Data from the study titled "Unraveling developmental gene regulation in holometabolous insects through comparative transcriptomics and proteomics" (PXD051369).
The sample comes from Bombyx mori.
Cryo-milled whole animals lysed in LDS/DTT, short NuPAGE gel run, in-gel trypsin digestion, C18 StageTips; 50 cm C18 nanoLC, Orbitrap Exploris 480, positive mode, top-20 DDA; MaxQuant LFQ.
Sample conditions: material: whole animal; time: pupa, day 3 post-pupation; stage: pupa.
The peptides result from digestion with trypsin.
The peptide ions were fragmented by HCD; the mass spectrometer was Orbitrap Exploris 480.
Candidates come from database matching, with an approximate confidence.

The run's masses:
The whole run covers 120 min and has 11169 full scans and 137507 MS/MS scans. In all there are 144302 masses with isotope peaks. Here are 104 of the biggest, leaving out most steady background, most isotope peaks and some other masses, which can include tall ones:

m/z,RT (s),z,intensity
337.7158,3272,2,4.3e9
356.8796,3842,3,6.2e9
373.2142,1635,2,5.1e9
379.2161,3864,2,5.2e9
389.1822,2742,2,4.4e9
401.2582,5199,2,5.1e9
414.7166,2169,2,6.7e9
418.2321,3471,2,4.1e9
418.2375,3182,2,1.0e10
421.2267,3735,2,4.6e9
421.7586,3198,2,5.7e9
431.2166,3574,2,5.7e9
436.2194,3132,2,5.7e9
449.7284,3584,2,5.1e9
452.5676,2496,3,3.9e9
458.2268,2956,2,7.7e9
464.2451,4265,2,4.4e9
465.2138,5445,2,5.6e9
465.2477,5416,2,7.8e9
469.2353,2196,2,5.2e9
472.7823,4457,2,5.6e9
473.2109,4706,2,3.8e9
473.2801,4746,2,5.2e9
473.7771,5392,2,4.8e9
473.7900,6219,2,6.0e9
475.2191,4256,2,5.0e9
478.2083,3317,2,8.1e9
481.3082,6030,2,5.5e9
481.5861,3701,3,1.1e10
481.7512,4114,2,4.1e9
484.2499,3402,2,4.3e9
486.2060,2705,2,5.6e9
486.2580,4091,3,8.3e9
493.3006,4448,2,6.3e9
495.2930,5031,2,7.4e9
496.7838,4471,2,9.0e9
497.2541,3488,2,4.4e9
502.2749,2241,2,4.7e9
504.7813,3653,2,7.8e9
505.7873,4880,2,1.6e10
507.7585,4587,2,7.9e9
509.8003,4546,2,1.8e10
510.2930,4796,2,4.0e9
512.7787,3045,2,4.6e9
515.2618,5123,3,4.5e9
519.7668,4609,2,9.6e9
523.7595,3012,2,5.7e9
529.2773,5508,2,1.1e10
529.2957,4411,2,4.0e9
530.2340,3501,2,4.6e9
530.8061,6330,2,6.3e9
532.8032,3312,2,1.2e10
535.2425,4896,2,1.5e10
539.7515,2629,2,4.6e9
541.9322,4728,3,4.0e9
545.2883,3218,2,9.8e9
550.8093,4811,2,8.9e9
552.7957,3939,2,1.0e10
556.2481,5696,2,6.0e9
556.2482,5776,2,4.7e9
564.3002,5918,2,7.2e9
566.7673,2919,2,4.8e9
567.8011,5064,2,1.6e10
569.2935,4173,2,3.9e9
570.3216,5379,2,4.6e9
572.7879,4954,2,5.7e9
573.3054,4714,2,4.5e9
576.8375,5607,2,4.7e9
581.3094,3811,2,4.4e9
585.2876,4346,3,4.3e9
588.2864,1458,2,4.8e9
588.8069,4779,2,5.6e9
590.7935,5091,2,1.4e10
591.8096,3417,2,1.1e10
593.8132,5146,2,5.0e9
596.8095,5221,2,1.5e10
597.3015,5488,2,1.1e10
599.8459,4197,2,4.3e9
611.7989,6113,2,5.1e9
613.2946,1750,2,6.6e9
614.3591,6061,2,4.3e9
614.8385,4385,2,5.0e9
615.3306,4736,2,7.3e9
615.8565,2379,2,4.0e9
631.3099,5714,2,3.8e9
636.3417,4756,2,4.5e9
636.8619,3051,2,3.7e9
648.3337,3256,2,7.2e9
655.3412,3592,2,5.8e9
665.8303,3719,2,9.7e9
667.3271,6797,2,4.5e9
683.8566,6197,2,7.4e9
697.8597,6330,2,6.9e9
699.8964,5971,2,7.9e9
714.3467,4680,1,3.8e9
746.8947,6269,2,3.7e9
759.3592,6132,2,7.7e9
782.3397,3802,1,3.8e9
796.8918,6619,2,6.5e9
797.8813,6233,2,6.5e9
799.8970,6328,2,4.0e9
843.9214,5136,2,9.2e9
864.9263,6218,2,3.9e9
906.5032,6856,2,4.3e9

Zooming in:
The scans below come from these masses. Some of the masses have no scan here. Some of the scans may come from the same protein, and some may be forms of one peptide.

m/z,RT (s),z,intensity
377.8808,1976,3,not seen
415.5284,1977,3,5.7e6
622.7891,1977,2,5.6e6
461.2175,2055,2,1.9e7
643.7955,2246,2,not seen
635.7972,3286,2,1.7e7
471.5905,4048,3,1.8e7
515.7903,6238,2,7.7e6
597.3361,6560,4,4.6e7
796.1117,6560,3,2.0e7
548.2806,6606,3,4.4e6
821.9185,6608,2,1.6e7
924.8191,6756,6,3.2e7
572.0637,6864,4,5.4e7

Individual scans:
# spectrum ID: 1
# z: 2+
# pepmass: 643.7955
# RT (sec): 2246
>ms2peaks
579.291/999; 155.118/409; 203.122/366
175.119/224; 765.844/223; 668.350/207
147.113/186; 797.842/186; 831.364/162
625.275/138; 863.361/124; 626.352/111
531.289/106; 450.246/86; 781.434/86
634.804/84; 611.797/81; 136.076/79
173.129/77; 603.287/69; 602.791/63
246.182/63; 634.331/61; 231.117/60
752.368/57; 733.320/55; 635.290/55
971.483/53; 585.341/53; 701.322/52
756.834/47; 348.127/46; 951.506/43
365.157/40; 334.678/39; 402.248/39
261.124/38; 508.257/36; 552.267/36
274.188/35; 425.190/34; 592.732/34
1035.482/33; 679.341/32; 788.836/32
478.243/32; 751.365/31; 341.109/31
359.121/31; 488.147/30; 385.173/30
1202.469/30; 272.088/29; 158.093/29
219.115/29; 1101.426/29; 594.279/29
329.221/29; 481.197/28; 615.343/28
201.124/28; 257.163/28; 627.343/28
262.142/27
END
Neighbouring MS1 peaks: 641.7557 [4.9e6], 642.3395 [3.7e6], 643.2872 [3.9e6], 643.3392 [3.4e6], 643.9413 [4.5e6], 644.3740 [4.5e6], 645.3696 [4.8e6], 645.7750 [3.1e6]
Assigned peaks: 175.119 is y1 +R, 402.248 is y3 +LN, 531.289 is y4 +E, 668.350 is y5 +H, 334.678 is y5++, 781.434 is y6 +I, 508.257 is y8++ +SM(+15.99), 272.088 is b2 +(+42.01)-DN, 359.121 is b3 +S, 158.093 is y1-NH3, 951.506 is y8-CH4SO, 341.109 is b3-H2O, 488.147 is b4-H2O, 611.797 is parent-CH4SO++
Likeliest peptide: (+42.01)-DNSM(+15.99)IHELNR [0.85]

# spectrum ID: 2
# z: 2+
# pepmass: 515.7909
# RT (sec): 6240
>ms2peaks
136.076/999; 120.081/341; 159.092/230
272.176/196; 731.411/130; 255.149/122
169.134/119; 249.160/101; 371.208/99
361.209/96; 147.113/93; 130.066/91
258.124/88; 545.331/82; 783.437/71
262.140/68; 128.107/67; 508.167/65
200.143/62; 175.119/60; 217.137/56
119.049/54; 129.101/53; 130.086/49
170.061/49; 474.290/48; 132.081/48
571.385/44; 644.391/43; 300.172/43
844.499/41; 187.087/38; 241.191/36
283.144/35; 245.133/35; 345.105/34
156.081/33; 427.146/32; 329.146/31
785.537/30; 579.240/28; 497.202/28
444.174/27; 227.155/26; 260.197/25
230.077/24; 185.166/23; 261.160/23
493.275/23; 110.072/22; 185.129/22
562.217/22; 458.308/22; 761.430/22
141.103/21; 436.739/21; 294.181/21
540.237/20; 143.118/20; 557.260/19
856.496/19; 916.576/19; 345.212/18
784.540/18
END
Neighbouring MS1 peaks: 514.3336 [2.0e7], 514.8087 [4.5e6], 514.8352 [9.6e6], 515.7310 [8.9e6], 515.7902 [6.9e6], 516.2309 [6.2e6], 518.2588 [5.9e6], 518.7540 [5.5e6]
Assigned peaks: 147.113 is y1 +K, 262.140 is y2 +D, 361.209 is y3 +V, 474.290 is y4 +I, 545.331 is y5 +A, 731.411 is y6 +W, 844.499 is y7 +L, 300.172 is b2 +WL, 129.101 is y1-H2O, 130.086 is y1-NH3, 272.176 is a2, 371.208 is int LWA, 159.092 is imm(W)
Likeliest peptide: WLWAIVDK [0.99]

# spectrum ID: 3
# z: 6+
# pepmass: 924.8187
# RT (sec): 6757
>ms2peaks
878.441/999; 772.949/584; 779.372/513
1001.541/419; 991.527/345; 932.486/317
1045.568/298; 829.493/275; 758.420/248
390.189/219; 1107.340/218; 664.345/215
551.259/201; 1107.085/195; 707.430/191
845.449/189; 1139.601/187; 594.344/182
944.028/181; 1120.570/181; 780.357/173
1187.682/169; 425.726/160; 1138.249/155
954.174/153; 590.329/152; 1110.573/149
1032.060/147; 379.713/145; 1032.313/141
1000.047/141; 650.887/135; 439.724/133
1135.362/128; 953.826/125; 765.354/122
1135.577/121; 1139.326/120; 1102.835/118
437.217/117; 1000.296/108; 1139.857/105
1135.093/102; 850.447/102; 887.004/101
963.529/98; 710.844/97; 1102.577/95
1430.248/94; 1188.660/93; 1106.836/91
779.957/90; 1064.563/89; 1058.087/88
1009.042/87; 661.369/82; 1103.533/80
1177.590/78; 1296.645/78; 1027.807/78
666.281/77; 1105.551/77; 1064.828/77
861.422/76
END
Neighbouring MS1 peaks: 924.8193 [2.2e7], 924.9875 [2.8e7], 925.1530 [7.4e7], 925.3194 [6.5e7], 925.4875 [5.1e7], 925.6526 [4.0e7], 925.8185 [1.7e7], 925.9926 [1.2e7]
Assigned peaks: no ion series assigned
Likeliest peptide: no peptide assigned

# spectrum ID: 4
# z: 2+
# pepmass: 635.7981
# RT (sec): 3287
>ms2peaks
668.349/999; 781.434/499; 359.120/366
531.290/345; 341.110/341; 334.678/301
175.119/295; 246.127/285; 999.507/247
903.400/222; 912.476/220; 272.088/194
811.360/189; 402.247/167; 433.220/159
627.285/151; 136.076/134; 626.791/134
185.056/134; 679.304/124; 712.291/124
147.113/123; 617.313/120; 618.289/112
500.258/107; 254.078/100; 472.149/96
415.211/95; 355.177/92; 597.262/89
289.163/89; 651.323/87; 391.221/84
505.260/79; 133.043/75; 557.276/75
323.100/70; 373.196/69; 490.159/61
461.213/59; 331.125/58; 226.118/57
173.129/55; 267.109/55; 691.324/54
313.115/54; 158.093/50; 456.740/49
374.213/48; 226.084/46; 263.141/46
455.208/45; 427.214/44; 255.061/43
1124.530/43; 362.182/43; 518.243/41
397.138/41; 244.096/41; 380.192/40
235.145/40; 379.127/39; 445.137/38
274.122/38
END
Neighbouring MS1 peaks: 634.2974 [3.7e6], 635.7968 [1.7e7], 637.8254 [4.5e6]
Compared with scan 1, the neutral mass is about 15.99 Da lighter. Shared peaks include scan 1's b2, b3, y1, y3, y4, y5, y5++ and y6. Shifted by that mass, divided by the ion's charge: that scan's y8++ to 500.258.
Assigned peaks: 175.119 is y1 +R, 289.163 is y2 +N, 402.247 is y3 +L, 531.290 is y4 +E, 668.349 is y5 +H, 334.678 is y5++, 781.434 is y6 +I, 391.221 is y6++, 912.476 is y7 +M, 456.740 is y7++, 999.507 is y8 +S, 500.258 is y8++, 557.276 is y9++ +N, 272.088 is b2 +(+42.01)-DN, 359.120 is b3 +S, 490.159 is b4 +M, 158.093 is y1-NH3, 651.323 is y5-NH3, 254.078 is b2-H2O, 255.061 is b2-NH3, 341.110 is b3-H2O, 472.149 is b4-H2O, 244.096 is a2, 331.125 is a3, 626.791 is parent-H2O++, 627.285 is parent-NH3++, 267.109 is int HE, 362.182 is int IHE-H2O, 380.192 is int IHE
Likeliest peptide: (+42.01)-DNSMIHELNR [0.90]

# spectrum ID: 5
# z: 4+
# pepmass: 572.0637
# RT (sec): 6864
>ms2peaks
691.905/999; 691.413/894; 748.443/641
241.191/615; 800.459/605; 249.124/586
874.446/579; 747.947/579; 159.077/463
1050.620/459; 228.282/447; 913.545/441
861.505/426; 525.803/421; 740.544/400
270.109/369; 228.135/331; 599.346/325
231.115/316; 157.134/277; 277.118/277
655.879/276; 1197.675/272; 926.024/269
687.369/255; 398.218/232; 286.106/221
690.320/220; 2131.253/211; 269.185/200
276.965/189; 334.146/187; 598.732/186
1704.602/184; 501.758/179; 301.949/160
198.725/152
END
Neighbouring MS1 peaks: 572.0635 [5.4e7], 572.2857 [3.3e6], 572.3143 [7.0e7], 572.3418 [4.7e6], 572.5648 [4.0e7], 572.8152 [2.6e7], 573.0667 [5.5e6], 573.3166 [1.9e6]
Assigned peaks: 687.369 is y6, 800.459 is y7 +L, 913.545 is y8 +L, 1050.620 is y9 +H, 525.803 is y9++, 1197.675 is y10 +F, 599.346 is y10++, 655.879 is y11++ +L, 691.413 is y12++ +A, 747.947 is y13++ +I, 861.505 is y16++ +GAV, 926.024 is y17++ +E, 159.077 is b2 +GT, 270.109 is b3-H2O, 228.135 is int GAV, 249.124 is int EF-CO, 277.118 is int EF, 398.218 is int LFH, 748.443 is y13++ isotope
Likeliest peptide: GTEFEGAVIALFHLLATRPDK [0.99]

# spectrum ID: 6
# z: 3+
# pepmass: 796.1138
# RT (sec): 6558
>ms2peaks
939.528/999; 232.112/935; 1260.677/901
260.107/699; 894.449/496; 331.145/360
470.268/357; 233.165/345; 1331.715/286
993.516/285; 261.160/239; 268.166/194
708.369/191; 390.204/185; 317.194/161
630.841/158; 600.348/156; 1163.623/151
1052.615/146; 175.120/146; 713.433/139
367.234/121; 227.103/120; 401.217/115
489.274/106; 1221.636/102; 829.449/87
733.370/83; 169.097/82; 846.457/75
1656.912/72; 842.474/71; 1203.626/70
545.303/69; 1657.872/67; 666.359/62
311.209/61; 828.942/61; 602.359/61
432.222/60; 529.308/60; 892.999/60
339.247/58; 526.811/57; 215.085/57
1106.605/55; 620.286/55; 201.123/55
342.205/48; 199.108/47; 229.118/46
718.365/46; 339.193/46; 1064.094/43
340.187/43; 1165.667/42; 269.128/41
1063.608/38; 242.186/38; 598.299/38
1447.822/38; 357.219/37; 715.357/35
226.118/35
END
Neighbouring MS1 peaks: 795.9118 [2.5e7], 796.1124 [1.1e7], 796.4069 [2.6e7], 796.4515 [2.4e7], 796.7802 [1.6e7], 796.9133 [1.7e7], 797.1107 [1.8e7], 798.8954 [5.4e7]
Assigned peaks: 175.120 is y1 +R, 401.217 is y3 +PE, 529.308 is y4 +K, 600.348 is y5 +A, 713.433 is y6 +I, 357.219 is y6++, 842.474 is y7 +E, 939.528 is y8 +P, 470.268 is y8++, 1052.615 is y9 +L, 526.811 is y9++, 828.942 is y14++, 892.999 is y15++ +K, 261.160 is b2 +FL, 390.204 is b3 +E, 489.274 is b4 +V, 602.359 is b5 +I, 1221.636 is b10, 1447.822 is b12 +IL, 1106.605 is b19++, 1203.626 is b10-H2O, 233.165 is a2, 340.187 is int LPE, 342.205 is int LEV, 718.365 is int PFC(+57.02)SIL, 829.449 is y14++ isotope
Likeliest peptide: FLEVIKPFC(+57.02)SILPEIAKPER [0.99]
Probable co-eluting peptide: C(+57.02)VAPGLVWYLDAAR (2+, m/z 795.91): 260.107 is b2, 317.194 is y3, 331.145 is b3, 432.222 is y4, 545.303 is y5, 598.299 is b6, 708.369 is y6, 894.449 is y7, 993.516 is y8, 1163.623 is y10, 1260.677 is y11, 1331.715 is y12

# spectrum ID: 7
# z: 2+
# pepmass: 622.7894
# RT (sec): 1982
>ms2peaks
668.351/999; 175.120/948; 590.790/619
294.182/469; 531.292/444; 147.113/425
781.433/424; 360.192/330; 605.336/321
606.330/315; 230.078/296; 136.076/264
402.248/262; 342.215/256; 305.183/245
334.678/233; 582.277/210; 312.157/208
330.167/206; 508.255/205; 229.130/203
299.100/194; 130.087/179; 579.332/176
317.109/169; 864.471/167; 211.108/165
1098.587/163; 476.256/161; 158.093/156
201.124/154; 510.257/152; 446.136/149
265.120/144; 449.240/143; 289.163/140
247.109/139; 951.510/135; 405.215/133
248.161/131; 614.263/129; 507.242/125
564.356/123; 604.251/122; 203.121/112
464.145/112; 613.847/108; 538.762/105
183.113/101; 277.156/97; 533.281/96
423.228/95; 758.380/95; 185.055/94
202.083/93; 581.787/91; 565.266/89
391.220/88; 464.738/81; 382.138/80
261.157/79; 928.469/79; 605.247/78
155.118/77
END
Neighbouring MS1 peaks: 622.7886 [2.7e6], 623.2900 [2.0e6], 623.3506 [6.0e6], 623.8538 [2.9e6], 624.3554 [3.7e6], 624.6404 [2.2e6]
Relative to scan 1, the neutral mass is about 42.01 Da lighter. Shared peaks include that scan's y1, y3, y4, y5, y5++, y6 and y8++. Moved by the same mass: that scan's b2 to 230.078, b3 to 317.109.
Assigned peaks: 175.120 is y1 +R, 289.163 is y2 +N, 402.248 is y3 +L, 531.292 is y4 +E, 668.351 is y5 +H, 334.678 is y5++, 781.433 is y6 +I, 391.220 is y6++, 928.469 is y7 +M(+15.99), 464.738 is y7++, 508.255 is y8++ +S, 230.078 is b2 +DN, 317.109 is b3 +S, 464.145 is b4 +M(+15.99), 158.093 is y1-NH3, 864.471 is y7-CH4SO, 476.256 is y8-CH4SO++, 299.100 is b3-H2O, 446.136 is b4-H2O, 202.083 is a2, 590.790 is parent-CH4SO++
Likeliest peptide: DNSM(+15.99)IHELNR [0.99]

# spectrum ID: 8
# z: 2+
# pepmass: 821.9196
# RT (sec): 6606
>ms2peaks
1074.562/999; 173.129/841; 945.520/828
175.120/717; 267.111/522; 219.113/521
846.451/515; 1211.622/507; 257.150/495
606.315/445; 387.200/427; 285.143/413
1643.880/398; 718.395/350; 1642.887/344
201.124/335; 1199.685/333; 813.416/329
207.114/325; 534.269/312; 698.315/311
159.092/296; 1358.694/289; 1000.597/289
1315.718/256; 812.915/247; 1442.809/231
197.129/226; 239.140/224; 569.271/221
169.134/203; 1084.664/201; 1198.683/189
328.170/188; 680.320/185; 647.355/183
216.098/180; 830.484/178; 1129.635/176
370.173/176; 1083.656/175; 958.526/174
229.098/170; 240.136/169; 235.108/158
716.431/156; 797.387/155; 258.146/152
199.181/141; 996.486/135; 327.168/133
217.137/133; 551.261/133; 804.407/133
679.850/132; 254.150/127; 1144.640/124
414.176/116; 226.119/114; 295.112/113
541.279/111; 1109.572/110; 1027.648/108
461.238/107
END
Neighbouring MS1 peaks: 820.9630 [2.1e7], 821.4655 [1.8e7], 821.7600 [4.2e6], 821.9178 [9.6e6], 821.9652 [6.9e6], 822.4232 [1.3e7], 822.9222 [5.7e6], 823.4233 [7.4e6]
Assigned peaks: 461.238 is y4, 958.526 is y9, 1144.640 is y11 +SV, 235.108 is b2 +SF, 258.146 is y2-H2O, 207.114 is a2, 370.173 is a3, 812.915 is parent-H2O++, 813.416 is parent-NH3++
Likeliest peptide: SFYTSVAEALLANEK [0.90]

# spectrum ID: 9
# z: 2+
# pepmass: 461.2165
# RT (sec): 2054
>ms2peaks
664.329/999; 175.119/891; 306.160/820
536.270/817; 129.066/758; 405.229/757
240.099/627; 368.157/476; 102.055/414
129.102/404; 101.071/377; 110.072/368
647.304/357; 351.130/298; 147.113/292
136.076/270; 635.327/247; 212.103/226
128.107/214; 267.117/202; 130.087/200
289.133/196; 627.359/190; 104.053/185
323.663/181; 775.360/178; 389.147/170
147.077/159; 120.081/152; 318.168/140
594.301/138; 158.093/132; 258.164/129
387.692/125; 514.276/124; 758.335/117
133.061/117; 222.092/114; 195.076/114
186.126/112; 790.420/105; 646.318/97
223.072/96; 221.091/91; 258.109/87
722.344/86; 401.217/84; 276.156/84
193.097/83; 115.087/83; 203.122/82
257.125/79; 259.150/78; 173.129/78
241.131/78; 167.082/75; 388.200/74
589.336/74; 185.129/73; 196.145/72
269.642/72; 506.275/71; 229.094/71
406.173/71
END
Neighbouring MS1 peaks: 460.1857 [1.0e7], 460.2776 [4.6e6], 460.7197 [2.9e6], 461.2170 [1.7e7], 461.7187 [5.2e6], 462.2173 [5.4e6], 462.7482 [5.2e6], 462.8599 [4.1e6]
Assigned peaks: 175.119 is y1 +R, 306.160 is y2 +M, 405.229 is y3 +V, 536.270 is y4 +M, 664.329 is y5 +Q, 258.109 is b2 +EQ, 158.093 is y1-NH3, 289.133 is y2-NH3, 388.200 is y3-NH3, 647.304 is y5-NH3, 775.360 is y6-NH3, 240.099 is b2-H2O, 368.157 is b3-H2O, 102.055 is a1, 257.125 is int QQ, 101.071 is imm(Q), 104.053 is imm(M)
Likeliest peptide: EQQMVMR [0.95]

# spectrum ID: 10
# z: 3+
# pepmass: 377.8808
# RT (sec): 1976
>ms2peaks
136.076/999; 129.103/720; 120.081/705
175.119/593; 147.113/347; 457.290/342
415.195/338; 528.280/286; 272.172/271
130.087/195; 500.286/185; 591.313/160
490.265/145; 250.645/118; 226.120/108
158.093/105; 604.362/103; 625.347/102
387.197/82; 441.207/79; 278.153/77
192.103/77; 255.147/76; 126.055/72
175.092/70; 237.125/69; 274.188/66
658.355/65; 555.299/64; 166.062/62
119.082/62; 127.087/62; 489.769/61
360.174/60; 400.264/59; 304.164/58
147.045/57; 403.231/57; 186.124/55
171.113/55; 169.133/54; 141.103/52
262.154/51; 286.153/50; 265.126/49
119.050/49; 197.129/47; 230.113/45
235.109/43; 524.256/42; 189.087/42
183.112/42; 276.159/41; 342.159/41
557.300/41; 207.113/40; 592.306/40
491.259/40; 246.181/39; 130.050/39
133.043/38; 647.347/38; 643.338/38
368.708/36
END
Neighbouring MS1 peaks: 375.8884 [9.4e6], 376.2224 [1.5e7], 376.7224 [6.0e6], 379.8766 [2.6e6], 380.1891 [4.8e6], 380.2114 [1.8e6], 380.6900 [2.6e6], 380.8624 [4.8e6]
Assigned peaks: 175.119 is y1 +R, 272.172 is y2 +P, 400.264 is y3 +K, 457.290 is y4 +G, 604.362 is y5 +F, 286.153 is b2 +RE, 415.195 is b3 +E, 528.280 is b4 +L, 158.093 is y1-NH3, 255.147 is y2-NH3, 387.197 is a3, 500.286 is a4, 120.081 is imm(F)
Likeliest peptide: REELFGKPR [0.99]

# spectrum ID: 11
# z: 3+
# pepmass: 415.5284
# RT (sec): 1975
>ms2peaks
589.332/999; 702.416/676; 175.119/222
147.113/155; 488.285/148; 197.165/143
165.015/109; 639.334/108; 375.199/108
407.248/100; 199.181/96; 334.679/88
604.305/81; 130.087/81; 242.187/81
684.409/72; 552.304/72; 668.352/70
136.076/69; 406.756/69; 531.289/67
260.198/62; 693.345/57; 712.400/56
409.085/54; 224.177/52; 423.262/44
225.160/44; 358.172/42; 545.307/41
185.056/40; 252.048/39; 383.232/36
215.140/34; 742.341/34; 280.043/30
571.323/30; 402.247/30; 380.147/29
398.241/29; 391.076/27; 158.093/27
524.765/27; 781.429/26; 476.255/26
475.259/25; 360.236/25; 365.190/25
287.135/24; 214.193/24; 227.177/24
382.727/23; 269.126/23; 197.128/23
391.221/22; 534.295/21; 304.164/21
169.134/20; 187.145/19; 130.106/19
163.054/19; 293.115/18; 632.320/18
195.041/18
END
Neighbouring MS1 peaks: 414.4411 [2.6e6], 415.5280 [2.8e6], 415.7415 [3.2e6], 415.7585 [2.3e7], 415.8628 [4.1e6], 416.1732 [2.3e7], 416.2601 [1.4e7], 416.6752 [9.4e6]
Same neutral mass as scan 7, at another charge and at about the same time. Shared peaks include scan 7's y1, y3, y4, y5, y5++, y6 and y6++.
Assigned peaks: 175.119 is y1 +R, 402.247 is y3 +LN, 531.289 is y4 +E, 668.352 is y5 +H, 334.679 is y5++, 781.429 is y6 +I, 391.221 is y6++, 158.093 is y1-NH3
Likeliest peptide: DNSM(+15.99)IHELNR [0.90]

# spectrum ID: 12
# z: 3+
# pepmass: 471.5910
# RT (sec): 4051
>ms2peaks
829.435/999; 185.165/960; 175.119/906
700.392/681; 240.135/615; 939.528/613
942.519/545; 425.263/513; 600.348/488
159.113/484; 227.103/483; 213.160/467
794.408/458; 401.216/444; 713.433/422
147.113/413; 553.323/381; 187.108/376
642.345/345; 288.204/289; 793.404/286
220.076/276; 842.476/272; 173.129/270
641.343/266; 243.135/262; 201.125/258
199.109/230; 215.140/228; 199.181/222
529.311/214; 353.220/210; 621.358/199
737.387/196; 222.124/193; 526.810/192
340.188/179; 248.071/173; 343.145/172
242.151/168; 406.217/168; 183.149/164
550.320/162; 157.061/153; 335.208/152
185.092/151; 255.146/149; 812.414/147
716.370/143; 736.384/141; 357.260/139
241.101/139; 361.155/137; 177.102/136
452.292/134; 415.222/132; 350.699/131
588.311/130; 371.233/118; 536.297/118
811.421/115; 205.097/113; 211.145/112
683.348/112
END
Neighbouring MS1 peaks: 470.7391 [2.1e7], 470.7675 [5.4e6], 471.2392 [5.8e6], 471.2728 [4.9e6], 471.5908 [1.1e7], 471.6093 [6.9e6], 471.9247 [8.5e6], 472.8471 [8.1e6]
Against scan 6, this peptide measures about 973.57 Da lighter. The peaks in common include scan 6's y1, y3, y4, y5, y6, y7, y8 and y9++. Shifted by that mass: scan 6's b10 to 248.071 (b2 here).
Assigned peaks: 175.119 is y1 +R, 401.216 is y3 +PE, 529.311 is y4 +K, 600.348 is y5 +A, 713.433 is y6 +I, 842.476 is y7 +E, 939.528 is y8 +P, 526.810 is y9++ +L, 248.071 is b2 +C(+57.02)S, 361.155 is b3 +I, 343.145 is b3-H2O, 220.076 is a2, 340.188 is int LPE
Likeliest peptide: C(+57.02)SILPEIAKPER [0.99]

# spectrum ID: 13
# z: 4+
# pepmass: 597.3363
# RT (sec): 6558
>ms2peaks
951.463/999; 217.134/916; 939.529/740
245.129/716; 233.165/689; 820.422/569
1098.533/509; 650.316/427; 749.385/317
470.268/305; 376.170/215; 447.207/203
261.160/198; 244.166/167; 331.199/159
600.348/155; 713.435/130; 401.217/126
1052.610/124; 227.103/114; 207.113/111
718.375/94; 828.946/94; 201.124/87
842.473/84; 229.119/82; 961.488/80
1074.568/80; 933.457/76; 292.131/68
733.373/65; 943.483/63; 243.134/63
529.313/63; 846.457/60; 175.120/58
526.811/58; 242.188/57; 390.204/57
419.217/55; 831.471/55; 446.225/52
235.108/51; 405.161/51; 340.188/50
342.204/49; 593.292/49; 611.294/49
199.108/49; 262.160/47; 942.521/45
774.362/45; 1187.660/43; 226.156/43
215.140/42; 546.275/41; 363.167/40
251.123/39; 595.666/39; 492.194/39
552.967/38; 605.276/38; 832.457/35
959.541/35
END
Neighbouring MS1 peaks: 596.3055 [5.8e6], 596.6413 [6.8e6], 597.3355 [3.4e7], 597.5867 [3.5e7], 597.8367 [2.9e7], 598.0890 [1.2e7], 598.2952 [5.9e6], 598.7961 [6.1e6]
The same neutral mass as scan 6, in a different charge state and at about the same time. Shared peaks include scan 6's y5, y6, y7, y8, y8++, y9, y9++ and y14++.
Assigned peaks: 175.120 is y1 +R, 401.217 is y3 +PE, 529.313 is y4 +K, 600.348 is y5 +A, 713.435 is y6 +I, 842.473 is y7 +E, 939.529 is y8 +P, 470.268 is y8++, 1052.610 is y9 +L, 526.811 is y9++, 828.946 is y14++, 552.967 is y14+++, 595.666 is y15+++ +K, 261.160 is b2 +FL, 390.204 is b3 +E, 233.165 is a2, 340.188 is int LPE, 342.204 is int LEV, 405.161 is int PFC(+57.02), 492.194 is int PFC(+57.02)S, 605.276 is int PFC(+57.02)SI
Likeliest peptide: FLEVIKPFC(+57.02)SILPEIAKPER [0.99]

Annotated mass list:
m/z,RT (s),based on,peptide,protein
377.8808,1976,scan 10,REELFGKPR,E3 ubiquitin-protein ligase UBR5 (A0A8R2R3T1)
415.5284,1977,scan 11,DNSM(+15.99)IHELNR,Transport protein Sec61 alpha subunit (Q19AA9)
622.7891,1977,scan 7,DNSM(+15.99)IHELNR,Transport protein Sec61 alpha subunit (Q19AA9)
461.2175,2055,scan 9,EQQMVMR,Transport protein Sec61 alpha subunit (Q19AA9)
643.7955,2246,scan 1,(+42.01)-DNSM(+15.99)IHELNR,Transport protein Sec61 alpha subunit (Q19AA9)
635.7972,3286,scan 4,(+42.01)-DNSMIHELNR,Transport protein Sec61 alpha subunit (Q19AA9)
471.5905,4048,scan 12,C(+57.02)SILPEIAKPER,Transport protein Sec61 alpha subunit (Q19AA9)
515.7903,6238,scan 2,WLWAIVDK,E3 ubiquitin-protein ligase UBR5 (A0A8R2R3T1)
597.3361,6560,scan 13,FLEVIKPFC(+57.02)SILPEIAKPER,Transport protein Sec61 alpha subunit (Q19AA9)
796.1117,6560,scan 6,FLEVIKPFC(+57.02)SILPEIAKPER,Transport protein Sec61 alpha subunit (Q19AA9)
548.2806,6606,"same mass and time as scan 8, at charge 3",SFYTSVAEALLANEK,E3 ubiquitin-protein ligase UBR5 (A0A8R2R3T1)
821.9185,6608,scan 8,SFYTSVAEALLANEK,E3 ubiquitin-protein ligase UBR5 (A0A8R2R3T1)
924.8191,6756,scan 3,unlabelled,-
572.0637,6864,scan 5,GTEFEGAVIALFHLLATRPDK,Transport protein Sec61 alpha subunit (Q19AA9)

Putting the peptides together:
- Scans 1, 4, 5, 6, 7, 9, 11, 12 and 13: 5 peptides of Transport protein Sec61 alpha subunit (733068, Q19AA9). These scans cover residues 5-24, 206-226, 396-402 and 406-415 of its 476 residues.
- Scans 2, 8 and 10: 3 peptides of E3 ubiquitin-protein ligase UBR5 (A0A8R2R3T1). These scans cover residues 1992-2000, 2347-2361 and 2774-2781 of its 2860 residues.